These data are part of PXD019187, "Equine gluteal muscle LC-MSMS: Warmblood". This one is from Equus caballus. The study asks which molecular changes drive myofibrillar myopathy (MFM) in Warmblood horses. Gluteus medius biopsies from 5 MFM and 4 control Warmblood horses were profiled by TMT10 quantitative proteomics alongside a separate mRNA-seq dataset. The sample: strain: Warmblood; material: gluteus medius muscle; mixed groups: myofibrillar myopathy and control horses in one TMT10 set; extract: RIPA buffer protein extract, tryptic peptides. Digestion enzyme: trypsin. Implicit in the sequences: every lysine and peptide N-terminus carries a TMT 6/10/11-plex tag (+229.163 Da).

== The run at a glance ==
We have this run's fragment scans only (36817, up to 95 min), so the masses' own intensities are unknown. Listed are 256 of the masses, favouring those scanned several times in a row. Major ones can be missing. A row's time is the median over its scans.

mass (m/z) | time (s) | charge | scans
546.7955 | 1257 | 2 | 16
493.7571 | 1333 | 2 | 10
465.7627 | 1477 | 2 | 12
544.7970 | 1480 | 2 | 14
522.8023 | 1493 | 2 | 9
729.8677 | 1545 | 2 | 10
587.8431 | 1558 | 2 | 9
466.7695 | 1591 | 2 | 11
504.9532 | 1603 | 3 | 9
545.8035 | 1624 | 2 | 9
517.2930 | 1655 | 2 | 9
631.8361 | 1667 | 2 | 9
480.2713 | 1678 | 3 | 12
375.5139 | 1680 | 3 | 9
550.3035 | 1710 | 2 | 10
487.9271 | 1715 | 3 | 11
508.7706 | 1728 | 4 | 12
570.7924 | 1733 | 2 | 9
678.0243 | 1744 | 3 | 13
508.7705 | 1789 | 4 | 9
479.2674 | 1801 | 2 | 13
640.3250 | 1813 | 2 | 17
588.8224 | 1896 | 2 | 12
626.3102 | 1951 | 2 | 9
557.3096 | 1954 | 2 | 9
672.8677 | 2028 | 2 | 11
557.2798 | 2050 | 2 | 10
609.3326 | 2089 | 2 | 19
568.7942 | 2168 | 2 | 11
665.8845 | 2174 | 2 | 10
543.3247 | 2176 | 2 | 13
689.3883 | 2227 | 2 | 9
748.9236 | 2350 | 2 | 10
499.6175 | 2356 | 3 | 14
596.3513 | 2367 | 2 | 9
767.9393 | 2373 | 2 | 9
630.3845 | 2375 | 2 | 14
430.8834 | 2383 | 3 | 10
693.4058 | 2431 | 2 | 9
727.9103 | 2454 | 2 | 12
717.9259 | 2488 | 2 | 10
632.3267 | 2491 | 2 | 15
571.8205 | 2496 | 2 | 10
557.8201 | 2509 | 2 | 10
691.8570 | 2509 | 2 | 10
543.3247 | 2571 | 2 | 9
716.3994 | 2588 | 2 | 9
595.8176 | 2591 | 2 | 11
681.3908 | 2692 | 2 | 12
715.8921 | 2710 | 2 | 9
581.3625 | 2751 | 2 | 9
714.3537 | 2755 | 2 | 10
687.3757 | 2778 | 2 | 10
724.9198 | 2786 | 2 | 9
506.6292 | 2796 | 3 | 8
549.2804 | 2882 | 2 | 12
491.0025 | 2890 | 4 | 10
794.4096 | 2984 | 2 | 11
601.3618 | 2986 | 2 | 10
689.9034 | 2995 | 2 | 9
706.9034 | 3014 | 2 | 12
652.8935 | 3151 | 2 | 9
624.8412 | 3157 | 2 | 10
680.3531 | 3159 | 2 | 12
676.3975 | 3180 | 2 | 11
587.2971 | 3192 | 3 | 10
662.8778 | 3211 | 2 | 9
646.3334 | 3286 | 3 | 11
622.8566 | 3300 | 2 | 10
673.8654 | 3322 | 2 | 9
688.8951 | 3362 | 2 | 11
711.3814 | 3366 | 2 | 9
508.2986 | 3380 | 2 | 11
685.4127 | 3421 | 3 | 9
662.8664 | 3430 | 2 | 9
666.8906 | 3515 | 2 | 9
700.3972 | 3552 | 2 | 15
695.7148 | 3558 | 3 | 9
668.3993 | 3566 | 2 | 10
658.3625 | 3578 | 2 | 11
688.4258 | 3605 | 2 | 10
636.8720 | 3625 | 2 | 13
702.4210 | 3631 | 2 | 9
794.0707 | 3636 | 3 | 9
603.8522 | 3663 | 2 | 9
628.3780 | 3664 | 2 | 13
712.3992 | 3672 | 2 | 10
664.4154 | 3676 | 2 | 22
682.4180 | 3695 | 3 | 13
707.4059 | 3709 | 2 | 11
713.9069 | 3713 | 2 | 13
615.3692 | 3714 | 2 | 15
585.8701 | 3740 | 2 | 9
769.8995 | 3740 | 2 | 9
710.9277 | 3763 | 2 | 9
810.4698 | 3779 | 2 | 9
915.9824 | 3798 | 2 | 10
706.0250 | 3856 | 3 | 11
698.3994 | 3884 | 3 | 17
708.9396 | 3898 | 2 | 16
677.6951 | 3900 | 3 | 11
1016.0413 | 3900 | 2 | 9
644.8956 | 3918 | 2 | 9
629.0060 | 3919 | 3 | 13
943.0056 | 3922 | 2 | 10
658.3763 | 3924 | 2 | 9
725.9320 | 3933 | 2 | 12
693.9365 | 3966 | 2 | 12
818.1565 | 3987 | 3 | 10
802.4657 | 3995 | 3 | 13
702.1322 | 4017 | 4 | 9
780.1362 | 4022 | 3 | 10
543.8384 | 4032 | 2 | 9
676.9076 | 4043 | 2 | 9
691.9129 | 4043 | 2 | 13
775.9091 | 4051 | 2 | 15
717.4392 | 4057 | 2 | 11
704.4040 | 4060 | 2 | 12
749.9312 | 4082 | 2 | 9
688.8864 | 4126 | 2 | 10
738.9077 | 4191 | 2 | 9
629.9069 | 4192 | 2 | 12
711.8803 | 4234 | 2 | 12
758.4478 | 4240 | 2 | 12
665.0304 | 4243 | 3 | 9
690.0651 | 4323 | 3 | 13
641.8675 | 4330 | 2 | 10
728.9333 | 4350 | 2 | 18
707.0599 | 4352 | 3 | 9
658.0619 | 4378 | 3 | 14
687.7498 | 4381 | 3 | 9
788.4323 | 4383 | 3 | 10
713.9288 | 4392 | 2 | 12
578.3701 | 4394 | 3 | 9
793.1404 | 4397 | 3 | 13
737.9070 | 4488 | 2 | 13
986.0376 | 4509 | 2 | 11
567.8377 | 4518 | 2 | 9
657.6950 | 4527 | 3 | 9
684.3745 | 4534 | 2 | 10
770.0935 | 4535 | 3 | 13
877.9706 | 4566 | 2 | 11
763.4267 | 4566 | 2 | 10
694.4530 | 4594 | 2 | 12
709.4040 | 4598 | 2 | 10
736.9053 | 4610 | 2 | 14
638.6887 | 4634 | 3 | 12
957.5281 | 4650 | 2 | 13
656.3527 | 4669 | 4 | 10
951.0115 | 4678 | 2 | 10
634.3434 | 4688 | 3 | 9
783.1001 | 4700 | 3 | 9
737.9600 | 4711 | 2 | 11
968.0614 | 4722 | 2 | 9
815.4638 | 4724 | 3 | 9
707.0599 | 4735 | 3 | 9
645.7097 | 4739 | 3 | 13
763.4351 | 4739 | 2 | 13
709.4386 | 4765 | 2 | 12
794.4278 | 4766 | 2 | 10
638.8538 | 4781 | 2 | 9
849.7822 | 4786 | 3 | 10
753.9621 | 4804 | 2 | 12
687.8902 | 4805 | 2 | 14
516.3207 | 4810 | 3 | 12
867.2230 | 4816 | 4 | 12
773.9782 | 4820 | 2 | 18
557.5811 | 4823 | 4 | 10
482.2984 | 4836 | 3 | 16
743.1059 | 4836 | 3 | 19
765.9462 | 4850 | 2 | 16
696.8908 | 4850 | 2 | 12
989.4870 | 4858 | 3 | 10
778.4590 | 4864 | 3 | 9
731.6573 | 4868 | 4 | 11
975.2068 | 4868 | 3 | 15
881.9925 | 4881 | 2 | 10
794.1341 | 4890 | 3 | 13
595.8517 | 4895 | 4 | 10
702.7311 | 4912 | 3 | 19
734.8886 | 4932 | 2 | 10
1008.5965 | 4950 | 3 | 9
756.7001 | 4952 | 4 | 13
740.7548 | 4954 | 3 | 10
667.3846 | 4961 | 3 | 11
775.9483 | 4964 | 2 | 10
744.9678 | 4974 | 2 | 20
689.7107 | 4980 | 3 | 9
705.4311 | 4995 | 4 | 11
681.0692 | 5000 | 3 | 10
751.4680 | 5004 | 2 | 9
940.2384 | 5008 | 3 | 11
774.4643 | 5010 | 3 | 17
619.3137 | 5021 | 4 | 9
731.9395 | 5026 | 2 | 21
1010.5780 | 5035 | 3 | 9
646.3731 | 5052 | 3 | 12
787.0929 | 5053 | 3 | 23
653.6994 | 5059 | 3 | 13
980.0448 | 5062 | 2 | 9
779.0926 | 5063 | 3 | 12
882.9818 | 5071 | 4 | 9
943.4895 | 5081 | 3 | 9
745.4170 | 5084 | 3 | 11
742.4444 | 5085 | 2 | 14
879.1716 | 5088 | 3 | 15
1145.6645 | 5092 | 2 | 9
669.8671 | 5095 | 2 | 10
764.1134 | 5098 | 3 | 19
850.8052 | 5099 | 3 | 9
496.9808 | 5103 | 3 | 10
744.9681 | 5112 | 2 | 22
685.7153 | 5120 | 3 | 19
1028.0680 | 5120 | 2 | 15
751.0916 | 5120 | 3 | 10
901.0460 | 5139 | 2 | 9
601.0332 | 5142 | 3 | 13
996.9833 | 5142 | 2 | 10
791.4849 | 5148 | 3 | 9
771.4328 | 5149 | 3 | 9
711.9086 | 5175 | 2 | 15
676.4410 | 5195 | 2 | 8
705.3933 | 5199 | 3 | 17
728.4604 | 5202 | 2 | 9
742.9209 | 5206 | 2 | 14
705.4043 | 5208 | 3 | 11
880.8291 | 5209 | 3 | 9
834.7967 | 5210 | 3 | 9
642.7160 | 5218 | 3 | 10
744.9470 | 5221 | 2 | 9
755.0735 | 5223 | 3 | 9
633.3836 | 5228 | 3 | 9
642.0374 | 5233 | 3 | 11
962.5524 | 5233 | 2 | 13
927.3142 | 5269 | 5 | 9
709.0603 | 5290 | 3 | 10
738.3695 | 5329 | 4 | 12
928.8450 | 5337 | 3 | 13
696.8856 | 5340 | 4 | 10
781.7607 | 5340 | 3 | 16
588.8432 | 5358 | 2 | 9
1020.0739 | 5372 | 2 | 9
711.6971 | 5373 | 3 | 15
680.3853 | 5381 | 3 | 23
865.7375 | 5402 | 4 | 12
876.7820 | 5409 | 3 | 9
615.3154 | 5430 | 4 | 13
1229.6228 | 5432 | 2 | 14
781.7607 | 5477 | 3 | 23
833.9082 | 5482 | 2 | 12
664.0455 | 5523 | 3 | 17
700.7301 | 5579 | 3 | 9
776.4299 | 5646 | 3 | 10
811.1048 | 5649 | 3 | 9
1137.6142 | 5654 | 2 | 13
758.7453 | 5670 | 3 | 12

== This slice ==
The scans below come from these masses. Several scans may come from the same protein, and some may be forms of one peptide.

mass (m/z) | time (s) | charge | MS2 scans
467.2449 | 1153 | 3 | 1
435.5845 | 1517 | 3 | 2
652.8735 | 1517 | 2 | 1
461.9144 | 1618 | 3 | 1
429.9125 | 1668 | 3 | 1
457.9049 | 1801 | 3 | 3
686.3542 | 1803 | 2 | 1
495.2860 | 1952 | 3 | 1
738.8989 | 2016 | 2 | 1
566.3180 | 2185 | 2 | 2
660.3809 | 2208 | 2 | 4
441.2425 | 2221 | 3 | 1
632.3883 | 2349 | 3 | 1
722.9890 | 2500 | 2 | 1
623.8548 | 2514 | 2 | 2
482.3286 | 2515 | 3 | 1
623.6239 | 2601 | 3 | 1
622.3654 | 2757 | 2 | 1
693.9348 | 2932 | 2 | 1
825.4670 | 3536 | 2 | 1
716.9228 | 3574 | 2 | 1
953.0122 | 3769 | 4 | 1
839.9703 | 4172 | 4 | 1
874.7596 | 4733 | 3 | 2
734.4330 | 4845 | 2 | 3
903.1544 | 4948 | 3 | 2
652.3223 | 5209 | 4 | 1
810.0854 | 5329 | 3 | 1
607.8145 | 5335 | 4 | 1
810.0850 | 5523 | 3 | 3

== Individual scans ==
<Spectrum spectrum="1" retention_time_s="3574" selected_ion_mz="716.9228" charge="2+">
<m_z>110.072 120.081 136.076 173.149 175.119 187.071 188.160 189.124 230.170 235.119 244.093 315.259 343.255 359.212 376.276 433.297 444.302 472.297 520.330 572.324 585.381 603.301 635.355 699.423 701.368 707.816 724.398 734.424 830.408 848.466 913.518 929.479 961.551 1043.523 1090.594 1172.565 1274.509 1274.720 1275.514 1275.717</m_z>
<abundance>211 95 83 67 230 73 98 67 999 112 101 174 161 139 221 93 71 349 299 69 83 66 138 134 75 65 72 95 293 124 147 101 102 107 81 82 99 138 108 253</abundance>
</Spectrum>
Top hit: LELNVDSGK (0.99)
Protein: C4a anaphylatoxin (LOC100059239, A0A9L0R7H5)
Fragment ions: 376.28 [y_1], 433.30 [y_2], 520.33 [y_3], 635.36 [y_4], 734.42 [y_5], 848.47 [y_6], 961.55 [y_7], 1090.59 [y_8], 343.26 [b_1], 472.30 [b_2], 585.38 [b_3], 699.42 [b_4], 913.52 [b_6], 315.26 [a_1], 444.30 [a_2], 230.17 [whole tag]

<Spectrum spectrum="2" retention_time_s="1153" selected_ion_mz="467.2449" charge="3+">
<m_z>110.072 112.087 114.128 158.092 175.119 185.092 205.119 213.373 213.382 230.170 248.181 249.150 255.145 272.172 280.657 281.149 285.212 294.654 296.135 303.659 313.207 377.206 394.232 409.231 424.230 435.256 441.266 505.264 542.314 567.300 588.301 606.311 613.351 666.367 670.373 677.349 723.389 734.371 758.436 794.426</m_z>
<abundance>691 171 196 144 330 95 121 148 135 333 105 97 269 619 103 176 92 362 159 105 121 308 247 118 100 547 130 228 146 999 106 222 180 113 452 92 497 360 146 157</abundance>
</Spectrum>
Top hit: M(+15.99)QTAGVTGHPR (0.99)
Protein: Mitochondrial coenzyme A transporter SLC25A42 (SLC25A42, A0A9L0TMW0)
Fragment ions: 175.12 [y_1], 272.17 [y_2], 409.23 [y_3], 205.12 [y_3++], 567.30 [y_5], 666.37 [y_6], 723.39 [y_7], 794.43 [y_8], 377.21 [b_1], 505.26 [b_2], 606.31 [b_3], 677.35 [b_4], 734.37 [b_5], 158.09 [y_1-NH3], 255.15 [y_2-NH3], 441.27 [b_2-CH4SO], 542.31 [b_3-CH4SO], 588.30 [b_3-H2O], 613.35 [b_4-CH4SO], 670.37 [b_5-CH4SO], 296.14 [int TGH], 110.07 [immonium H], 112.09 [immonium R-NH3], 230.17 [whole tag]

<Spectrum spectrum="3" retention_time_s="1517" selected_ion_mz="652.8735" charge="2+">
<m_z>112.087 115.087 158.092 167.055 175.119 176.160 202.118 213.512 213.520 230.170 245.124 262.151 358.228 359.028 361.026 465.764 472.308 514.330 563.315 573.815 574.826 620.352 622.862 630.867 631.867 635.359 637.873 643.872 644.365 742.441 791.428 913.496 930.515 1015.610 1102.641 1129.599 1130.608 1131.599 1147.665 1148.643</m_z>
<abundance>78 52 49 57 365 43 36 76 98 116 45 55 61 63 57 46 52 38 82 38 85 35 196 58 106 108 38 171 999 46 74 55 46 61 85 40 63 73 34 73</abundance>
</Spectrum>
Top hit: QRVETSISR (0.99)
Protein: C4a anaphylatoxin (LOC100059239, A0A9L0R7H5)
Fragment ions: 175.12 [y_1], 262.15 [y_2], 563.32 [y_5], 791.43 [y_7], 358.23 [b_1], 514.33 [b_2], 742.44 [b_4], 930.52 [b_6], 465.76 [b_6++], 158.09 [y_1-NH3], 245.12 [y_2-NH3], 913.50 [b_6-NH3], 643.87 [precursor-H2O++], 644.37 [precursor-NH3++], 112.09 [immonium R-NH3], 230.17 [whole tag]

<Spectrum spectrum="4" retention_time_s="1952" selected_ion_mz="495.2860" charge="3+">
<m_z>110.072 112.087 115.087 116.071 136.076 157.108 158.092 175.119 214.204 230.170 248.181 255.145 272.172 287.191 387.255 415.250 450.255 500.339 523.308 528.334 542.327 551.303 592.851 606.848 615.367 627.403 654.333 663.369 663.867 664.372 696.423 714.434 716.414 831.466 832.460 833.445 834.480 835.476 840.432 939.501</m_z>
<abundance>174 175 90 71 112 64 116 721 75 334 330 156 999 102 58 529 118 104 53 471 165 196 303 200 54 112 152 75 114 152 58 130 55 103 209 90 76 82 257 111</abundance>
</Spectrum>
Top hit: GQIVSVNREPR (0.99)
Protein: C4a anaphylatoxin (LOC100059239, A0A9L0R7H5)
Fragment ions: 175.12 [y_1], 272.17 [y_2], 287.19 [b_1], 415.25 [b_2], 528.33 [b_3], 627.40 [b_4], 714.43 [b_5], 542.33 [b_8++], 606.85 [b_9++], 157.11 [y_1-H2O], 158.09 [y_1-NH3], 255.15 [y_2-NH3], 654.33 [y_5-NH3], 840.43 [y_7-NH3], 939.50 [y_8-NH3], 696.42 [b_5-H2O], 387.26 [a_2], 500.34 [a_3], 112.09 [immonium R-NH3], 230.17 [whole tag]

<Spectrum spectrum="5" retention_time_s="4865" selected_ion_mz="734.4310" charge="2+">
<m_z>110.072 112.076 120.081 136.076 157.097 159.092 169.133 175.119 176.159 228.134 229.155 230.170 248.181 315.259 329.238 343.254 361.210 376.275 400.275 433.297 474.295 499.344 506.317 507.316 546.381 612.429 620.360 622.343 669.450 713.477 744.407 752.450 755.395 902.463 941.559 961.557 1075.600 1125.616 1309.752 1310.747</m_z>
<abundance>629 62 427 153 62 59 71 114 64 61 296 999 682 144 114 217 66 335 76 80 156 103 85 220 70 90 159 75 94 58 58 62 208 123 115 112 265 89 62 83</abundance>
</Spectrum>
Top hit: IYNILDMK (0.99)
Protein: C4a anaphylatoxin (LOC100059239, A0A9L0R7H5)
Fragment ions: 376.28 [y_1], 507.32 [y_2], 622.34 [y_3], 1125.62 [y_7], 343.25 [b_1], 506.32 [b_2], 620.36 [b_3], 961.56 [b_6], 315.26 [a_1], 136.08 [immonium Y], 230.17 [whole tag]

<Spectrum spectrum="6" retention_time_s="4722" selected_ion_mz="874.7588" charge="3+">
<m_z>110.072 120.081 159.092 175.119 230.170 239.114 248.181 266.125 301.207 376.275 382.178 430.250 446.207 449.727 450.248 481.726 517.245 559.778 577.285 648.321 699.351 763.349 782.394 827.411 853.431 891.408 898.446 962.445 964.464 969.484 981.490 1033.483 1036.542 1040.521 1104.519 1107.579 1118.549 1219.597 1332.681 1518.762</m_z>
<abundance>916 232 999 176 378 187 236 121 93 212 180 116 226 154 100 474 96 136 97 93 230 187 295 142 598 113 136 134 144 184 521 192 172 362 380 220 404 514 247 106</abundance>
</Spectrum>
Top hit: AEM(+15.99)ADQAAAWLTHQAGFQGAFR (0.99)
Protein: C4a anaphylatoxin (LOC100059239, A0A9L0R7H5)
Fragment ions: 175.12 [y_1], 450.25 [y_4], 782.39 [y_7], 853.43 [y_8], 981.49 [y_9], 1118.55 [y_10], 559.78 [y_10++], 1219.60 [y_11], 1332.68 [y_12], 1518.76 [y_13], 301.21 [b_1], 430.25 [b_2], 577.29 [b_3], 648.32 [b_4], 763.35 [b_5], 891.41 [b_6], 962.45 [b_7], 1033.48 [b_8], 1104.52 [b_9], 964.46 [y_9-NH3], 699.35 [b_5-CH4SO], 827.41 [b_6-CH4SO], 898.45 [b_7-CH4SO], 969.48 [b_8-CH4SO], 1040.52 [b_9-CH4SO], 239.11 [int TH], 266.13 [int HQ], 110.07 [immonium H], 120.08 [immonium F], 159.09 [immonium W], 230.17 [whole tag]

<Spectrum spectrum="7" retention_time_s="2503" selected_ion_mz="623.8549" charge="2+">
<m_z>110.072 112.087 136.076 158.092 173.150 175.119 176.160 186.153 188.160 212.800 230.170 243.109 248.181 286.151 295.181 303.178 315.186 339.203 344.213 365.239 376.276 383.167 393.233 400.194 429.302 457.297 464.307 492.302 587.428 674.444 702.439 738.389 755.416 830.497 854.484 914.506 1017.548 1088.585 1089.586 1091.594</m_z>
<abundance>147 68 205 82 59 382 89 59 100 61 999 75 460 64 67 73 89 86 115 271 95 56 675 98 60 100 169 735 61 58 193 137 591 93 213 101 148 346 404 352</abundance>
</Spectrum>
Top hit: YVPLQNQR (0.99)
Protein: Phosphorylase b kinase regulatory subunit (PHKB, A0A3Q2HJD6)
Fragment ions: 175.12 [y_1], 303.18 [y_2], 755.42 [y_6], 854.48 [y_7], 393.23 [b_1], 492.30 [b_2], 702.44 [b_4], 830.50 [b_5], 158.09 [y_1-NH3], 286.15 [y_2-NH3], 400.19 [y_3-NH3], 738.39 [y_6-NH3], 365.24 [a_1], 464.31 [a_2], 674.44 [a_4], 243.11 [int QN], 339.20 [int PLQ], 112.09 [immonium R-NH3], 136.08 [immonium Y], 230.17 [whole tag]

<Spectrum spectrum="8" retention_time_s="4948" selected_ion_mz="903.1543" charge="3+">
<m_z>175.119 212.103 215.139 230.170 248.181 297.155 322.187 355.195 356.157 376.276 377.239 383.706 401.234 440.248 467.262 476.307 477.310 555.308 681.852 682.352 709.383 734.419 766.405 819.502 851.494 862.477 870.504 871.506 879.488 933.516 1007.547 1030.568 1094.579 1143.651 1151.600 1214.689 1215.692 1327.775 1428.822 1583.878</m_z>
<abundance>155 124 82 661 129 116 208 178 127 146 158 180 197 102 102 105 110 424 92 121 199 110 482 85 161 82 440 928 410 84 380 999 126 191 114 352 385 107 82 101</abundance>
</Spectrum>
Top hit: GGGPGPGGLQSGQTIALPAQGLIEFR (0.99)
Protein: Purine rich element binding protein B (PURB, A0A9L0SWZ6)
Fragment ions: 175.12 [y_1], 322.19 [y_2], 734.42 [y_6], 862.48 [y_7], 933.52 [y_8], 467.26 [y_8++], 1030.57 [y_9], 1143.65 [y_10], 1214.69 [y_11], 1327.78 [y_12], 1428.82 [y_13], 401.23 [b_3], 555.31 [b_5], 709.38 [b_7], 766.41 [b_8], 879.49 [b_9], 1007.55 [b_10], 1094.58 [b_11], 1151.60 [b_12], 851.49 [a_9], 212.10 [int GGP], 215.14 [int TI], 297.16 [int PAQ], 230.17 [whole tag], 1215.69 [y_11 13C]

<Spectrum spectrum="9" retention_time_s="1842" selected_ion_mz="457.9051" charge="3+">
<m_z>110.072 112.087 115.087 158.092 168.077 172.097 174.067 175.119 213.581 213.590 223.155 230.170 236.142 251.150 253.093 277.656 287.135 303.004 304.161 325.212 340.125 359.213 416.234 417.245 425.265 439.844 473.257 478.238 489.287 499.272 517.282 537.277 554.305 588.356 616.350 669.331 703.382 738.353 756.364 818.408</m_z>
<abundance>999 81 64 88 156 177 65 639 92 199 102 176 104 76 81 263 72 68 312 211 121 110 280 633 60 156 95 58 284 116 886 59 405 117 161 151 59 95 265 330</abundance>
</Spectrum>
Top hit: EGTVSDHIER (0.99)
Protein: Phosphorylase b kinase regulatory subunit (PHKB, A0A3Q2HJD6)
Fragment ions: 175.12 [y_1], 304.16 [y_2], 417.25 [y_3], 554.31 [y_4], 277.66 [y_4++], 669.33 [y_5], 756.36 [y_6], 359.21 [b_1], 416.23 [b_2], 517.28 [b_3], 616.35 [b_4], 703.38 [b_5], 818.41 [b_6], 478.24 [b_7++], 158.09 [y_1-NH3], 287.14 [y_2-NH3], 537.28 [y_4-NH3], 738.35 [y_6-H2O], 499.27 [b_3-H2O], 489.29 [a_3], 588.36 [a_4], 223.16 [int HI-CO], 251.15 [int HI], 253.09 [int DH], 340.13 [int SDH], 110.07 [immonium H], 112.09 [immonium R-NH3], 230.17 [whole tag]

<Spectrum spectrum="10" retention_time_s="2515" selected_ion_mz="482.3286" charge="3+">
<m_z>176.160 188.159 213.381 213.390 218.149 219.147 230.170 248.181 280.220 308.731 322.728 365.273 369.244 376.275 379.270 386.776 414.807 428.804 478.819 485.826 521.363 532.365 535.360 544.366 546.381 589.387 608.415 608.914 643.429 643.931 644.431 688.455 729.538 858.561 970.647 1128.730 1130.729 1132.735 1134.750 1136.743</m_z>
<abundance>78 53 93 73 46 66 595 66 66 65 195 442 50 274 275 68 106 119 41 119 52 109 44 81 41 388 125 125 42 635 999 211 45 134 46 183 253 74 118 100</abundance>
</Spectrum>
Top hit: KGIVGGVK (0.99)
Protein: Phosphorylase b kinase regulatory subunit (PHKB, A0A3Q2HJD6)
Fragment ions: 376.28 [y_1], 532.37 [y_3], 589.39 [y_4], 688.46 [y_5], 858.56 [y_7], 322.73 [b_2++], 379.27 [b_3++], 428.80 [b_4++], 970.65 [b_6], 485.83 [b_6++], 535.36 [b_7++], 729.54 [a_3], 230.17 [whole tag]

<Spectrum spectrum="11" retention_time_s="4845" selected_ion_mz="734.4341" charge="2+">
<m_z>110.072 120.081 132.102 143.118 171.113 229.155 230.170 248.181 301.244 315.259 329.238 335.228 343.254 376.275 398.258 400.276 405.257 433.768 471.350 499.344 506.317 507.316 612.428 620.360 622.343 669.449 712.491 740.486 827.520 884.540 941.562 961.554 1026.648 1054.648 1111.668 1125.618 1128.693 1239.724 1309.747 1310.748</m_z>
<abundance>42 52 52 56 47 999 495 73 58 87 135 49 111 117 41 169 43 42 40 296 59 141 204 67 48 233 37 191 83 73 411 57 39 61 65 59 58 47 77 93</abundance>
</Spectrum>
Same precursor as scan 5 and at about the same time. Recurring here: that scan's b_1, b_2, b_3, b_6, y_1, y_2, y_3 and y_7.
Top hit: IYNILDMK (0.90)
Protein: C4a anaphylatoxin (LOC100059239, A0A9L0R7H5)
Fragment ions: 376.28 [y_1], 507.32 [y_2], 622.34 [y_3], 1125.62 [y_7], 343.25 [b_1], 506.32 [b_2], 620.36 [b_3], 961.55 [b_6], 315.26 [a_1], 230.17 [whole tag]

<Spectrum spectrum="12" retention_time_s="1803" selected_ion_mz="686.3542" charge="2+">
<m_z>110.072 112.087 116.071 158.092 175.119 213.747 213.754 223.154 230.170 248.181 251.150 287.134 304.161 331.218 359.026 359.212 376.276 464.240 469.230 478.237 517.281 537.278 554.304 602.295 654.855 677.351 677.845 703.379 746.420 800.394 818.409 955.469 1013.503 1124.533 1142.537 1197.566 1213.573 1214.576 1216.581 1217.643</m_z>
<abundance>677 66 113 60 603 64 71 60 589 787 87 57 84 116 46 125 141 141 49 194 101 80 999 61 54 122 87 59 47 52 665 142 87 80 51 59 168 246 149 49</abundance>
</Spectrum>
The same neutral mass as scan 9, in a different charge state. Shared peaks include that scan's b_1, b_3, b_5, b_6, b_7++, y_1, y_2 and y_4.
Top hit: EGTVSDHIER (0.99)
Protein: Phosphorylase b kinase regulatory subunit (PHKB, A0A3Q2HJD6)
Fragment ions: 175.12 [y_1], 304.16 [y_2], 554.30 [y_4], 1013.50 [y_9], 359.21 [b_1], 517.28 [b_3], 703.38 [b_5], 818.41 [b_6], 955.47 [b_7], 478.24 [b_7++], 158.09 [y_1-NH3], 287.13 [y_2-NH3], 537.28 [y_4-NH3], 800.39 [b_6-H2O], 469.23 [b_7-H2O++], 331.22 [a_1], 677.35 [precursor-H2O++], 677.85 [precursor-NH3++], 223.15 [int HI-CO], 251.15 [int HI], 110.07 [immonium H], 112.09 [immonium R-NH3], 230.17 [whole tag]

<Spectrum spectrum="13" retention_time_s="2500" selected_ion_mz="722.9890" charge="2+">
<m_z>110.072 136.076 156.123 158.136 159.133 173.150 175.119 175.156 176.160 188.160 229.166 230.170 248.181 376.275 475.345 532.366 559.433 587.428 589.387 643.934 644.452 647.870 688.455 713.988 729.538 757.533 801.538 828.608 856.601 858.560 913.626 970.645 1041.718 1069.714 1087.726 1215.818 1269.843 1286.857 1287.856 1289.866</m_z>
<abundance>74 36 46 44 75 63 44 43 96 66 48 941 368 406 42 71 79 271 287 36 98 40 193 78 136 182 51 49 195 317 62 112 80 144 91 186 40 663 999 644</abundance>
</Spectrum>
The same neutral mass as scan 10, at another charge and at about the same time. The peaks in common include scan 10's b_6, y_1, y_3, y_4, y_5 and y_7.
Top hit: KGIVGGVK (0.99)
Protein: Phosphorylase b kinase regulatory subunit (PHKB, A0A3Q2HJD6)
Fragment ions: 376.28 [y_1], 475.35 [y_2], 532.37 [y_3], 589.39 [y_4], 688.46 [y_5], 801.54 [y_6], 858.56 [y_7], 587.43 [b_1], 644.45 [b_2], 757.53 [b_3], 856.60 [b_4], 913.63 [b_5], 970.65 [b_6], 1069.71 [b_7], 559.43 [a_1], 729.54 [a_3], 828.61 [a_4], 1041.72 [a_7], 713.99 [precursor-H2O++], 230.17 [whole tag]

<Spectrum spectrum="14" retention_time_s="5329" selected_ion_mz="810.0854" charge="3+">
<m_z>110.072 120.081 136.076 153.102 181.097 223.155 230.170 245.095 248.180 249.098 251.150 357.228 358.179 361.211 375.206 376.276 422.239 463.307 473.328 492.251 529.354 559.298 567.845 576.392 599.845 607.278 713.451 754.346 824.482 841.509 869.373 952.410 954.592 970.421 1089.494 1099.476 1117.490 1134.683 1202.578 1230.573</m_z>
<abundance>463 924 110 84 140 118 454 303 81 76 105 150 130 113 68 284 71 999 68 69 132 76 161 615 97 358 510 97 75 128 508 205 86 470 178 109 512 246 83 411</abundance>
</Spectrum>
Top hit: MMDFDTFLPM(+15.99)LQHISK (0.99)
Protein: Myosin light chain 3 (MYL3, A0A9L0TG32)
Fragment ions: 376.28 [y_1], 463.31 [y_2], 576.39 [y_3], 713.45 [y_4], 357.23 [y_4++], 841.51 [y_5], 954.59 [y_6], 599.85 [y_8++], 361.21 [b_1], 492.25 [b_2], 607.28 [b_3], 754.35 [b_4], 869.37 [b_5], 970.42 [b_6], 1117.49 [b_7], 1230.57 [b_8], 223.16 [y_2-H2O++], 824.48 [y_5-NH3], 1134.68 [y_8-CH4SO], 567.85 [y_8-CH4SO++], 952.41 [b_6-H2O], 1099.48 [b_7-H2O], 1089.49 [a_7], 1202.58 [a_8], 245.10 [int PM(+15.99)], 251.15 [int HI], 358.18 [int LPM(+15.99)], 110.07 [immonium H], 120.08 [immonium F], 230.17 [whole tag]

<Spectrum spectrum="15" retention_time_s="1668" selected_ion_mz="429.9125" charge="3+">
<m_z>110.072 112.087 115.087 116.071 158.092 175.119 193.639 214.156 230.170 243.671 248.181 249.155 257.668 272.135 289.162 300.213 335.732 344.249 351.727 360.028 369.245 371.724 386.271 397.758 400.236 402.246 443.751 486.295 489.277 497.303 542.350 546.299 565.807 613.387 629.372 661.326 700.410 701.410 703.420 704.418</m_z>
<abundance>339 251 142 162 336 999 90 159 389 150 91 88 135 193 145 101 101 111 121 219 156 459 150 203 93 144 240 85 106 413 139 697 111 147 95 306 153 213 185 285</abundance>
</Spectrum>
Top hit: RQIDGSLNR (0.99)
Protein: Phosphorylase b kinase regulatory subunit (PHKB, A0A3Q2HJD6)
Fragment ions: 175.12 [y_1], 289.16 [y_2], 402.25 [y_3], 489.28 [y_4], 546.30 [y_5], 661.33 [y_6], 386.27 [b_1], 193.64 [b_1++], 257.67 [b_2++], 371.72 [b_4++], 400.24 [b_5++], 443.75 [b_6++], 158.09 [y_1-NH3], 272.14 [y_2-NH3], 497.30 [b_2-NH3], 249.16 [b_2-NH3++], 112.09 [immonium R-NH3], 230.17 [whole tag]

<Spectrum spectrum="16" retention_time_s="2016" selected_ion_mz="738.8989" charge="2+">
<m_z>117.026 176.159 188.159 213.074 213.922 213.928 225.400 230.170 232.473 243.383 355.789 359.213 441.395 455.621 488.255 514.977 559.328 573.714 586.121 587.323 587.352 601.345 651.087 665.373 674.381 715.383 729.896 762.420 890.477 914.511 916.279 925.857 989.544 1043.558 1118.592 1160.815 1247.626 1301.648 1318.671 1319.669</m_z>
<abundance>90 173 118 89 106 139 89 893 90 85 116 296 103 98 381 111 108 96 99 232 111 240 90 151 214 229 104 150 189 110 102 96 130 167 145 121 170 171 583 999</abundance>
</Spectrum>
Top hit: EEVQKEQE (0.99)
Protein: Eukaryotic translation initiation factor 4H (EIF4H, A0A3Q2HI21)
Fragment ions: 762.42 [y_4], 890.48 [y_5], 989.54 [y_6], 1118.59 [y_7], 359.21 [b_1], 488.26 [b_2], 587.32 [b_3], 715.38 [b_4], 601.35 [b_6++], 665.37 [b_7++], 559.33 [a_3], 729.90 [precursor-H2O++], 230.17 [whole tag]

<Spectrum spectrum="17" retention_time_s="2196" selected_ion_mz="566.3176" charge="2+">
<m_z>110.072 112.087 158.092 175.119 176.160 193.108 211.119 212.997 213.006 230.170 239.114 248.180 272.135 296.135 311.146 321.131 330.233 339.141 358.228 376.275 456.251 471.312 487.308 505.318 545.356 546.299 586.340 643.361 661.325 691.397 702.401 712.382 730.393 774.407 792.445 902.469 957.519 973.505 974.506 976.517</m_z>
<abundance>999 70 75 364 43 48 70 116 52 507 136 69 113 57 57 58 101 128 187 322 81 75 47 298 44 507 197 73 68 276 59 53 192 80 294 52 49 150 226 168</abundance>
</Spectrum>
Relative to scan 15, this peptide measures about 156.10 Da lighter. Shared peaks include that scan's y_1, y_5 and y_6.
Top hit: QIDGSLNR (0.99)
Protein: Phosphorylase b kinase regulatory subunit (PHKB, A0A3Q2HJD6)
Fragment ions: 175.12 [y_1], 546.30 [y_5], 661.33 [y_6], 774.41 [y_7], 358.23 [b_1], 471.31 [b_2], 586.34 [b_3], 643.36 [b_4], 730.39 [b_5], 957.52 [b_7], 158.09 [y_1-NH3], 272.14 [y_2-NH3], 712.38 [b_5-H2O], 330.23 [a_1], 702.40 [a_5], 112.09 [immonium R-NH3], 230.17 [whole tag]

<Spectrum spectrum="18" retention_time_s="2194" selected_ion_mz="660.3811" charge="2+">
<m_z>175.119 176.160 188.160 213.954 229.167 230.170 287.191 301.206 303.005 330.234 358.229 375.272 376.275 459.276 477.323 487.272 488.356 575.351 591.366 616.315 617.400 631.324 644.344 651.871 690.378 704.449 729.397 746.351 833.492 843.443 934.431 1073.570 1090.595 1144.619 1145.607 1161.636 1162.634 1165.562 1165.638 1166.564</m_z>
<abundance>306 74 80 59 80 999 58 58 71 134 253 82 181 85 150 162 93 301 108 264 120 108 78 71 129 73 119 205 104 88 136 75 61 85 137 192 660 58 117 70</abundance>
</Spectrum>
Top hit: QEELNTK (0.99)
Protein: Myosin light chain 3 (MYL3, A0A9L0TG32)
Fragment ions: 376.28 [y_1], 477.32 [y_2], 591.37 [y_3], 704.45 [y_4], 833.49 [y_5], 358.23 [b_1], 487.27 [b_2], 616.32 [b_3], 729.40 [b_4], 843.44 [b_5], 330.23 [a_1], 459.28 [a_2], 651.87 [precursor-NH3++], 230.17 [whole tag]
Looks chimeric with: GAGTDDSTLVR/2 at m/z 660.85, with 175.12 [y_1], 575.35 [y_5], 631.32 [b_5], 690.38 [y_6], 746.35 [b_6], 934.43 [b_8]

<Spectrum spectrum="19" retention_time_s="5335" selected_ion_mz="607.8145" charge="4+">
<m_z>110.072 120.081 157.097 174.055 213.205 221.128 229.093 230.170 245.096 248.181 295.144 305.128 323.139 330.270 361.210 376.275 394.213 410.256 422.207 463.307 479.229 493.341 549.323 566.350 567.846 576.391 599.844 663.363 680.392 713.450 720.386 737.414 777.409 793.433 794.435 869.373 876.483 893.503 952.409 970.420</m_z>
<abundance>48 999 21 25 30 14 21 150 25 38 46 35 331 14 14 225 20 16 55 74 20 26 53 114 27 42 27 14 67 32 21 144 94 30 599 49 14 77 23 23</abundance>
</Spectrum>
Same neutral mass as scan 14, at another charge and at about the same time. The peaks in common include that scan's b_1, b_5, b_6, y_1, y_2, y_3, y_4 and y_8++.
Top hit: MMDFDTFLPM(+15.99)LQHISK (0.99)
Protein: Myosin light chain 3 (MYL3, A0A9L0TG32)
Fragment ions: 376.28 [y_1], 463.31 [y_2], 576.39 [y_3], 713.45 [y_4], 599.84 [y_8++], 361.21 [b_1], 869.37 [b_5], 970.42 [b_6], 567.85 [y_8-CH4SO++], 952.41 [b_6-H2O], 245.10 [int PM(+15.99)], 110.07 [immonium H], 120.08 [immonium F], 230.17 [whole tag]

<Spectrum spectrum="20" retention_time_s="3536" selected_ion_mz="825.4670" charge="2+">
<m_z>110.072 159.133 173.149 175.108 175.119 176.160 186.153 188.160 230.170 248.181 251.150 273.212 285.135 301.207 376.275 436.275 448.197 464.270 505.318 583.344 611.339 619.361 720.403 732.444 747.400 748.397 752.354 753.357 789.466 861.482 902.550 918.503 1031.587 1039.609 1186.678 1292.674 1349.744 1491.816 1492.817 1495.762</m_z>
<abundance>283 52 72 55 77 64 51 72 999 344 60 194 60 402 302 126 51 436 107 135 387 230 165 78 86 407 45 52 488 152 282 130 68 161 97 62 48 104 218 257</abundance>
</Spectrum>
Top hit: AYFHLGINEK (0.99)
Protein: Phosphorylase b kinase regulatory subunit (PHKB, A0A3Q2HJD6)
Fragment ions: 376.28 [y_1], 505.32 [y_2], 619.36 [y_3], 732.44 [y_4], 789.47 [y_5], 902.55 [y_6], 1039.61 [y_7], 1186.68 [y_8], 1349.74 [y_9], 301.21 [b_1], 464.27 [b_2], 611.34 [b_3], 748.40 [b_4], 861.48 [b_5], 918.50 [b_6], 1031.59 [b_7], 273.21 [a_1], 436.28 [a_2], 583.34 [a_3], 720.40 [a_4], 251.15 [int HL], 285.14 [int FH], 448.20 [int YFH], 110.07 [immonium H], 230.17 [whole tag]

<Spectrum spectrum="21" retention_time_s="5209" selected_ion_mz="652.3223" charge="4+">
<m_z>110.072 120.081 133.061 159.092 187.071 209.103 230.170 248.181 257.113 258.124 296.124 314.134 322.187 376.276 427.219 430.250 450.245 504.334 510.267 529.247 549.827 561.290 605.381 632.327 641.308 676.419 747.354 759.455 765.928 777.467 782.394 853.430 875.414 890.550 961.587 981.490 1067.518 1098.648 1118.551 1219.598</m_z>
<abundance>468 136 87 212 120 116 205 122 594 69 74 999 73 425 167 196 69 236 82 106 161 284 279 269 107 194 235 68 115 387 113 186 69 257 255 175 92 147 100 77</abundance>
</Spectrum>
Compared with scan 6, the neutral mass is about 15.99 Da lighter. Recurring here: that scan's b_2, y_4, y_7, y_8, y_9, y_10 and y_11. Shifted by that mass: scan 6's b_3 to 561.29, b_4 to 632.33, b_5 to 747.35, b_6 to 875.41.
Top hit: AEMADQAAAWLTHQAGFQGAFR (0.99)
Protein: C4a anaphylatoxin (LOC100059239, A0A9L0R7H5)
Fragment ions: 322.19 [y_2], 450.25 [y_4], 782.39 [y_7], 853.43 [y_8], 427.22 [y_8++], 981.49 [y_9], 1118.55 [y_10], 1219.60 [y_11], 430.25 [b_2], 561.29 [b_3], 632.33 [b_4], 747.35 [b_5], 875.41 [b_6], 110.07 [immonium H], 120.08 [immonium F], 159.09 [immonium W], 230.17 [whole tag]

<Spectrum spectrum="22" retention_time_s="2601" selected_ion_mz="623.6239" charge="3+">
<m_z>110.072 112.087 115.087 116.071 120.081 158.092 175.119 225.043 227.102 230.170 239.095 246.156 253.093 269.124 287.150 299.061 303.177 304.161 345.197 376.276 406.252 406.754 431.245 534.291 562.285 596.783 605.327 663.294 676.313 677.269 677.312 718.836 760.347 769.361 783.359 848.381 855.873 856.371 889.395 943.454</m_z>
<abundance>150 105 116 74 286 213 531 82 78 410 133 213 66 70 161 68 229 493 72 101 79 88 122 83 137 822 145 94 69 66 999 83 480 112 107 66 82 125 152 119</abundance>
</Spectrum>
Top hit: GSGMDFREPTEEER (0.99)
Protein: Eukaryotic translation initiation factor 4H (EIF4H, A0A3Q2HI21)
Fragment ions: 175.12 [y_1], 304.16 [y_2], 663.29 [y_5], 760.35 [y_6], 889.40 [y_7], 596.78 [y_9++], 431.25 [b_3], 562.29 [b_4], 677.31 [b_5], 718.84 [b_11++], 783.36 [b_12++], 158.09 [y_1-NH3], 534.29 [a_4], 227.10 [int EP], 112.09 [immonium R-NH3], 120.08 [immonium F], 230.17 [whole tag]

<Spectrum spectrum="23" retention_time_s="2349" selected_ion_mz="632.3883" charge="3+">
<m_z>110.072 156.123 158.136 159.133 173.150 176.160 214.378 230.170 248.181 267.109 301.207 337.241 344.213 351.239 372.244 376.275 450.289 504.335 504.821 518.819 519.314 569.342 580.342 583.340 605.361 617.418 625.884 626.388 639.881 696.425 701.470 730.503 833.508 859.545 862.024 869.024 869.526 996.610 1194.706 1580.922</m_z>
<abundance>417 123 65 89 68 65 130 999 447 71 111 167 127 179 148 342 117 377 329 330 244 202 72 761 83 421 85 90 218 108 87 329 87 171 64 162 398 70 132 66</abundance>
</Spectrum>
Top hit: NKPTHEILQK (0.99)
Protein: Phosphorylase b kinase regulatory subunit (PHKB, A0A3Q2HJD6)
Fragment ions: 376.28 [y_1], 504.34 [y_2], 617.42 [y_3], 730.50 [y_4], 859.55 [y_5], 996.61 [y_6], 1194.71 [y_8], 344.21 [b_1], 701.47 [b_2], 351.24 [b_2++], 450.29 [b_4++], 518.82 [b_5++], 583.34 [b_6++], 639.88 [b_7++], 696.43 [b_8++], 626.39 [precursor-H2O+++], 267.11 [int HE], 110.07 [immonium H], 230.17 [whole tag], 519.31 [b_5++ 13C]

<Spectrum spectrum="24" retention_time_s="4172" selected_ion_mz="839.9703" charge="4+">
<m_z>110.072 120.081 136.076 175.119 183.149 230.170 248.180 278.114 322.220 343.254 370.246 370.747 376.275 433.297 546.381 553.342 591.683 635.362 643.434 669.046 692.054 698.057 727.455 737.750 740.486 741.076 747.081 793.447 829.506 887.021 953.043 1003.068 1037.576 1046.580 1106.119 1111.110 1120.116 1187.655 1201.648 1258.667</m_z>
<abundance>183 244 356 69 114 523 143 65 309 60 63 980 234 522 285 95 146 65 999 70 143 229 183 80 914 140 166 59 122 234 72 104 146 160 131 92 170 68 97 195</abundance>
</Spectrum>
Top hit: LKEVEKQDDMTSFYNTPPLGK (0.99)
Protein: Phosphorylase b kinase regulatory subunit (PHKB, A0A3Q2HJD6)
Fragment ions: 376.28 [y_1], 433.30 [y_2], 546.38 [y_3], 643.43 [y_4], 322.22 [y_4++], 740.49 [y_5], 370.75 [y_5++], 343.25 [b_1], 829.51 [b_8++], 553.34 [b_8+++], 887.02 [b_9++], 591.68 [b_9+++], 635.36 [b_10+++], 1003.07 [b_11++], 669.05 [b_11+++], 1046.58 [b_12++], 698.06 [b_12+++], 1120.12 [b_13++], 747.08 [b_13+++], 1201.65 [b_14++], 1258.67 [b_15++], 1037.58 [b_12-H2O++], 1111.11 [b_13-H2O++], 278.11 [int YN], 120.08 [immonium F], 136.08 [immonium Y], 230.17 [whole tag]

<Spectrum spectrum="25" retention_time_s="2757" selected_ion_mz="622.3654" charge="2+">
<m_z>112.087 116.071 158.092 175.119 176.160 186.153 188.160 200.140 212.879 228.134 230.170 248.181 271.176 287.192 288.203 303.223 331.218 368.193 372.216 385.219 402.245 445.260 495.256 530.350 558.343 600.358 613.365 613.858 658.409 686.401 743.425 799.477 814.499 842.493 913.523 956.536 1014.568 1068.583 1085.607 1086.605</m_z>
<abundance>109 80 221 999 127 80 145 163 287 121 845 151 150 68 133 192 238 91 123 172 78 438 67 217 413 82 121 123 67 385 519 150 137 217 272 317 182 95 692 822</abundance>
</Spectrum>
Top hit: TNIQGVNLR (0.99)
Protein: C4a anaphylatoxin (LOC100059239, A0A9L0R7H5)
Fragment ions: 175.12 [y_1], 288.20 [y_2], 402.25 [y_3], 799.48 [y_7], 913.52 [y_8], 331.22 [b_1], 445.26 [b_2], 558.34 [b_3], 686.40 [b_4], 743.43 [b_5], 842.49 [b_6], 956.54 [b_7], 158.09 [y_1-NH3], 271.18 [y_2-NH3], 385.22 [y_3-NH3], 303.22 [a_1], 530.35 [a_3], 658.41 [a_4], 814.50 [a_6], 613.37 [precursor-H2O++], 613.86 [precursor-NH3++], 200.14 [int NI-CO], 228.13 [int NI], 112.09 [immonium R-NH3], 230.17 [whole tag]

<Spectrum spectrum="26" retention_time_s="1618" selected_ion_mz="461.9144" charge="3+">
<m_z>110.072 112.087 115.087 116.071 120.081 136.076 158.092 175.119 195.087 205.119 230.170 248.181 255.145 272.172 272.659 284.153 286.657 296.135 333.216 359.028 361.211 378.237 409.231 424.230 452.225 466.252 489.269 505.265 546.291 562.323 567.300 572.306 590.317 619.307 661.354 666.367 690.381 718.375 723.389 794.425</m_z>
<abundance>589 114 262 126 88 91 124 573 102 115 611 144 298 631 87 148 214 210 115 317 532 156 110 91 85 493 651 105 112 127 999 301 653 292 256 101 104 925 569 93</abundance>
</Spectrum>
Compared with scan 2, this peptide measures about 15.99 Da lighter. The peaks in common include scan 2's y_1, y_2, y_3, y_3++, y_5, y_6, y_7 and y_8. Moved by the same mass: scan 2's b_1 to 361.21, b_2 to 489.27, b_3 to 590.32, b_4 to 661.35, b_5 to 718.38.
Top hit: MQTAGVTGHPR (0.99)
Protein: Mitochondrial coenzyme A transporter SLC25A42 (SLC25A42, A0A9L0TMW0)
Fragment ions: 175.12 [y_1], 272.17 [y_2], 409.23 [y_3], 205.12 [y_3++], 466.25 [y_4], 567.30 [y_5], 284.15 [y_5++], 666.37 [y_6], 723.39 [y_7], 794.43 [y_8], 361.21 [b_1], 489.27 [b_2], 590.32 [b_3], 661.35 [b_4], 718.38 [b_5], 158.09 [y_1-NH3], 255.15 [y_2-NH3], 572.31 [b_3-H2O], 333.22 [a_1], 562.32 [a_3], 690.38 [a_5], 195.09 [int GH], 296.14 [int TGH], 110.07 [immonium H], 112.09 [immonium R-NH3], 230.17 [whole tag]

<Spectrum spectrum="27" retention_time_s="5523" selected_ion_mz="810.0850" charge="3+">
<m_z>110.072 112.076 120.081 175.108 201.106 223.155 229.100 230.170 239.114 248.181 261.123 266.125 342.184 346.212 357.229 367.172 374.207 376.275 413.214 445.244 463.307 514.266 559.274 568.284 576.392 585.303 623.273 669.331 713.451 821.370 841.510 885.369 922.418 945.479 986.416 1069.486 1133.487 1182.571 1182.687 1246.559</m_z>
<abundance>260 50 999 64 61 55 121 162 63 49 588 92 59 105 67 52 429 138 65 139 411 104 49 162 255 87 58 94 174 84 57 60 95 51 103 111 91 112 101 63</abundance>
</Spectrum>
Same precursor as scan 14, but 3 min later. A modification may sit on another residue here, which would move the fragments between the two sites. Recurring here: that scan's y_1, y_2, y_3, y_4, y_4++ and y_5.
Top hit: M(+15.99)MDFDTFLPMLQHISK (0.50) or MM(+15.99)DFDTFLPMLQHISK (0.45)
Protein: Myosin light chain 3 (MYL3, A0A9L0TG32)
Fragment ions (first sequence): 376.28 [y_1], 463.31 [y_2], 576.39 [y_3], 713.45 [y_4], 357.23 [y_4++], 841.51 [y_5], 1182.69 [y_8], 623.27 [b_3], 885.37 [b_5], 986.42 [b_6], 1133.49 [b_7], 1246.56 [b_8], 223.16 [y_2-H2O++], 559.27 [b_3-CH4SO], 821.37 [b_5-CH4SO], 922.42 [b_6-CH4SO], 1069.49 [b_7-CH4SO], 1182.57 [b_8-CH4SO], 201.11 [int PM-CO], 229.10 [int PM], 266.13 [int QH], 342.18 [int LPM], 110.07 [immonium H], 120.08 [immonium F], 230.17 [whole tag]

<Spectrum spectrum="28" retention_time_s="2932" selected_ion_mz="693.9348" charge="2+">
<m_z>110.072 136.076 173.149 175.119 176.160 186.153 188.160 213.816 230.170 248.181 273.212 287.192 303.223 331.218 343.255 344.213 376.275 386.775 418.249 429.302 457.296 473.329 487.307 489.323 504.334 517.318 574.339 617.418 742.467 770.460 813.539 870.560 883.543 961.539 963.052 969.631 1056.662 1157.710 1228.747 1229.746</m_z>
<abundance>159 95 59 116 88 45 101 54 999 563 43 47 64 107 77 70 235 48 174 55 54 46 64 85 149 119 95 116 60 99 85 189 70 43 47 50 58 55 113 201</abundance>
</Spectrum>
Top hit: INELAIQK (0.99)
Protein: Phosphatidylinositol 4,5-bisphosphate 3-kinase catalytic subunit beta isoform (PIK3CB, F6X8V3)
Fragment ions: 376.28 [y_1], 504.33 [y_2], 617.42 [y_3], 343.26 [b_1], 457.30 [b_2], 770.46 [b_5], 883.54 [b_6], 487.31 [y_2-NH3], 429.30 [a_2], 742.47 [a_5], 230.17 [whole tag]

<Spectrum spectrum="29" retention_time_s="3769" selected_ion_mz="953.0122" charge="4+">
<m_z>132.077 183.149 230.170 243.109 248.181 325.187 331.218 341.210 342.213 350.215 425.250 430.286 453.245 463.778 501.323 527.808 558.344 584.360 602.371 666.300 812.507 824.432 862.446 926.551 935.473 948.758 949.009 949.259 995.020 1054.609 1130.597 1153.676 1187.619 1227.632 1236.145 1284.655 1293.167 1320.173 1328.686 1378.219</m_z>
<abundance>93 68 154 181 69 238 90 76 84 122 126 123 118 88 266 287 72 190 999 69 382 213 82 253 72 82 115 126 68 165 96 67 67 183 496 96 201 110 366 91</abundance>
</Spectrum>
Top hit: TVATPLNQVANPNSAIFGGARPREEVQKEQE (0.90)
Protein: Eukaryotic translation initiation factor 4H (EIF4H, A0A3Q2HI21)
Fragment ions: 995.02 [y_15++], 1130.60 [y_18++], 1187.62 [y_19++], 1236.15 [y_20++], 824.43 [y_20+++], 1293.17 [y_21++], 862.45 [y_21+++], 1328.69 [y_22++], 1378.22 [y_23++], 331.22 [b_1], 430.29 [b_2], 501.32 [b_3], 602.37 [b_4], 812.51 [b_6], 926.55 [b_7], 1054.61 [b_8], 1153.68 [b_9], 1227.63 [y_20-NH3++], 1284.66 [y_21-NH3++], 1320.17 [y_22-NH3++], 584.36 [b_4-H2O], 948.76 [precursor-NH3++++], 243.11 [int NQ], 325.19 [int PLN], 453.25 [int PLNQ], 230.17 [whole tag], 949.01 [precursor-NH3++++ 13C], 949.26 [precursor-NH3++++ 13C2]

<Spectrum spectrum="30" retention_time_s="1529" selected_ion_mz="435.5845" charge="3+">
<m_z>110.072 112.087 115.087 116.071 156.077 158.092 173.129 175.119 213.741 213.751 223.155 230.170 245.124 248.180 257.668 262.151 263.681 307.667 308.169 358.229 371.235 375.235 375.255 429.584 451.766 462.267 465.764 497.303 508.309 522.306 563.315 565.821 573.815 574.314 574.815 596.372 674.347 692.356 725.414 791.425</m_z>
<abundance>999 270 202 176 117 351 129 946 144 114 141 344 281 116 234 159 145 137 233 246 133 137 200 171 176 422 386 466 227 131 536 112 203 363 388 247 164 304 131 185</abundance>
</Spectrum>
Same neutral mass as scan 3, at another charge and at about the same time. Recurring here: scan 3's b_1, b_6++, y_1, y_2, y_5 and y_7.
Top hit: QRVETSISR (0.99)
Protein: C4a anaphylatoxin (LOC100059239, A0A9L0R7H5)
Fragment ions: 175.12 [y_1], 262.15 [y_2], 375.24 [y_3], 462.27 [y_4], 563.32 [y_5], 692.36 [y_6], 791.43 [y_7], 358.23 [b_1], 257.67 [b_2++], 465.76 [b_6++], 522.31 [b_7++], 565.82 [b_8++], 158.09 [y_1-NH3], 245.12 [y_2-NH3], 674.35 [y_6-H2O], 497.30 [b_2-NH3], 596.37 [b_3-NH3], 725.41 [b_4-NH3], 429.58 [precursor-H2O+++], 112.09 [immonium R-NH3], 230.17 [whole tag]

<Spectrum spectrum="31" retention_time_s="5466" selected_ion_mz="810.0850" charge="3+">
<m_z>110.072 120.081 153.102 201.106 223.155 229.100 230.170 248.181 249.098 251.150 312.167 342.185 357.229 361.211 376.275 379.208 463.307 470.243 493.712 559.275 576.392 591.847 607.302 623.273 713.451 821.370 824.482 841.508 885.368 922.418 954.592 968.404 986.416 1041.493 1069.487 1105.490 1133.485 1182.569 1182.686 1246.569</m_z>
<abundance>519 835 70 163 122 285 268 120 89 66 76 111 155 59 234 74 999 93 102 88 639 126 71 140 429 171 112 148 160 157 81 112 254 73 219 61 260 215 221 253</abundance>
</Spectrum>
Same precursor as scan 14, but 2 min later. A modification may sit on another residue here, which would move the fragments between the two sites. The peaks in common include scan 14's b_1, y_1, y_2, y_3, y_4, y_4++, y_5 and y_6.
Top hit: MM(+15.99)DFDTFLPMLQHISK (0.90) or M(+15.99)MDFDTFLPMLQHISK (0.10)
Protein: Myosin light chain 3 (MYL3, A0A9L0TG32)
Fragment ions (first sequence): 376.28 [y_1], 463.31 [y_2], 576.39 [y_3], 713.45 [y_4], 357.23 [y_4++], 841.51 [y_5], 954.59 [y_6], 1182.69 [y_8], 591.85 [y_8++], 361.21 [b_1], 623.27 [b_3], 885.37 [b_5], 986.42 [b_6], 1133.49 [b_7], 1246.57 [b_8], 223.16 [y_2-H2O++], 824.48 [y_5-NH3], 559.28 [b_3-CH4SO], 821.37 [b_5-CH4SO], 922.42 [b_6-CH4SO], 968.40 [b_6-H2O], 1069.49 [b_7-CH4SO], 1182.57 [b_8-CH4SO], 1105.49 [a_7], 201.11 [int PM-CO], 229.10 [int PM], 251.15 [int HI], 342.19 [int LPM], 379.21 [int LQH], 470.24 [int PMLQ], 607.30 [int PMLQH], 110.07 [immonium H], 120.08 [immonium F], 230.17 [whole tag]

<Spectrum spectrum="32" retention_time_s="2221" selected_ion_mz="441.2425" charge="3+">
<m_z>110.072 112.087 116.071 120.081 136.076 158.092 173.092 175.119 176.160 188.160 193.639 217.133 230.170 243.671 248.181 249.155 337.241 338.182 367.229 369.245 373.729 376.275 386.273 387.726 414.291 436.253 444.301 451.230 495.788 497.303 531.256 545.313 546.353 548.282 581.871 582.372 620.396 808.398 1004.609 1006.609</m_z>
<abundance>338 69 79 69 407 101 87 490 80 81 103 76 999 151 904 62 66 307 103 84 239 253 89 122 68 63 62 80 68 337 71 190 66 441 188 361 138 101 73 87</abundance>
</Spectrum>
Top hit: RQPYPFER (0.99)
Protein: Mitochondrial coenzyme A transporter SLC25A42 (SLC25A42, A0A9L0TMW0)
Fragment ions: 175.12 [y_1], 451.23 [y_3], 548.28 [y_4], 808.40 [y_6], 386.27 [b_1], 193.64 [b_1++], 387.73 [b_4++], 436.25 [b_5++], 158.09 [y_1-NH3], 531.26 [y_4-NH3], 497.30 [b_2-NH3], 249.16 [b_2-NH3++], 112.09 [immonium R-NH3], 120.08 [immonium F], 136.08 [immonium Y], 230.17 [whole tag]

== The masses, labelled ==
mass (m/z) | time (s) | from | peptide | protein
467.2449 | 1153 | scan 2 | M(+15.99)QTAGVTGHPR | SLC25A42
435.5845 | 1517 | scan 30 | QRVETSISR | C4a anaphylatoxin (A0A9L0R7H5)
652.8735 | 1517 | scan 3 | QRVETSISR | C4a anaphylatoxin (A0A9L0R7H5)
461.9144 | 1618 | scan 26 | MQTAGVTGHPR | SLC25A42
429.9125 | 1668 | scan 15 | RQIDGSLNR | PHKB
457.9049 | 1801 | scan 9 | EGTVSDHIER | PHKB
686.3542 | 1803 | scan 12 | EGTVSDHIER | PHKB
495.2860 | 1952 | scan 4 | GQIVSVNREPR | C4a anaphylatoxin (A0A9L0R7H5)
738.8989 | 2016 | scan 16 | EEVQKEQE | EIF4H
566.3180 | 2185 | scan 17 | QIDGSLNR | PHKB
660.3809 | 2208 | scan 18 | QEELNTK | MYL3
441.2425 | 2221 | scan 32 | RQPYPFER | SLC25A42
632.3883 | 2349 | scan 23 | NKPTHEILQK | PHKB
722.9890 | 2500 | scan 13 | KGIVGGVK | PHKB
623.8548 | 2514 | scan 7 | YVPLQNQR | PHKB
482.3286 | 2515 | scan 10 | KGIVGGVK | PHKB
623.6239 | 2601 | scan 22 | GSGMDFREPTEEER | EIF4H
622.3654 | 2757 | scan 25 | TNIQGVNLR | C4a anaphylatoxin (A0A9L0R7H5)
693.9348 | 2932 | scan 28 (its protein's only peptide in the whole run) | INELAIQK | PIK3CB (rests on one peptide)
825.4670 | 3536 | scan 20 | AYFHLGINEK | PHKB
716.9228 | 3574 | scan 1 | LELNVDSGK | C4a anaphylatoxin (A0A9L0R7H5)
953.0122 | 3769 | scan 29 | TVATPLNQVANPNSAIFGGARPREEVQKEQE | EIF4H
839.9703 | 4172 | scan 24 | LKEVEKQDDMTSFYNTPPLGK | PHKB
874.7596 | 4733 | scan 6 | AEM(+15.99)ADQAAAWLTHQAGFQGAFR | C4a anaphylatoxin (A0A9L0R7H5)
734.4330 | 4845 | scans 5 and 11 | IYNILDMK | C4a anaphylatoxin (A0A9L0R7H5)
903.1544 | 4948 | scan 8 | GGGPGPGGLQSGQTIALPAQGLIEFR | PURB
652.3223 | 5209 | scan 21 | AEMADQAAAWLTHQAGFQGAFR | C4a anaphylatoxin (A0A9L0R7H5)
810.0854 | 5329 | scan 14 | MMDFDTFLPM(+15.99)LQHISK | MYL3
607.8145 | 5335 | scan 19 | MMDFDTFLPM(+15.99)LQHISK | MYL3
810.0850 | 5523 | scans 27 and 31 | MM(+15.99)DFDTFLPMLQHISK (site uncertain) | MYL3

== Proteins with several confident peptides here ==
- Scans 1, 3, 4, 5, 6, 11, 21, 25 and 30: 6 peptides of C4a anaphylatoxin (LOC100059239, A0A9L0R7H5). These scans cover residues 125-133, 513-523, 571-579, 1166-1174, 1279-1300 and 1383-1390 of its 1744 residues.
- Scans 2, 26 and 32: 2 peptides of Mitochondrial coenzyme A transporter SLC25A42 (SLC25A42, A0A9L0TMW0). These scans cover residues 289-296 and 321-331 of its 385 residues.
- Scans 7, 9, 10, 12, 13, 15, 17, 20, 23 and 24: 8 peptides of Phosphorylase b kinase regulatory subunit (PHKB, A0A3Q2HJD6). These scans cover residues 470-477, 537-546, 643-650, 721-730, 759-768, 928-936 and 1042-1062 of its 1093 residues.
- Scans 14, 18, 19, 27 and 31: 2 peptides of Myosin light chain 3 (MYL3, A0A9L0TG32). These scans cover residues 231-253 of its 325 residues.
- Scans 16, 22 and 29: 3 peptides of Eukaryotic translation initiation factor 4H (EIF4H, A0A3Q2HI21). These scans cover residues 202-215 and 227-257 of its 257 residues.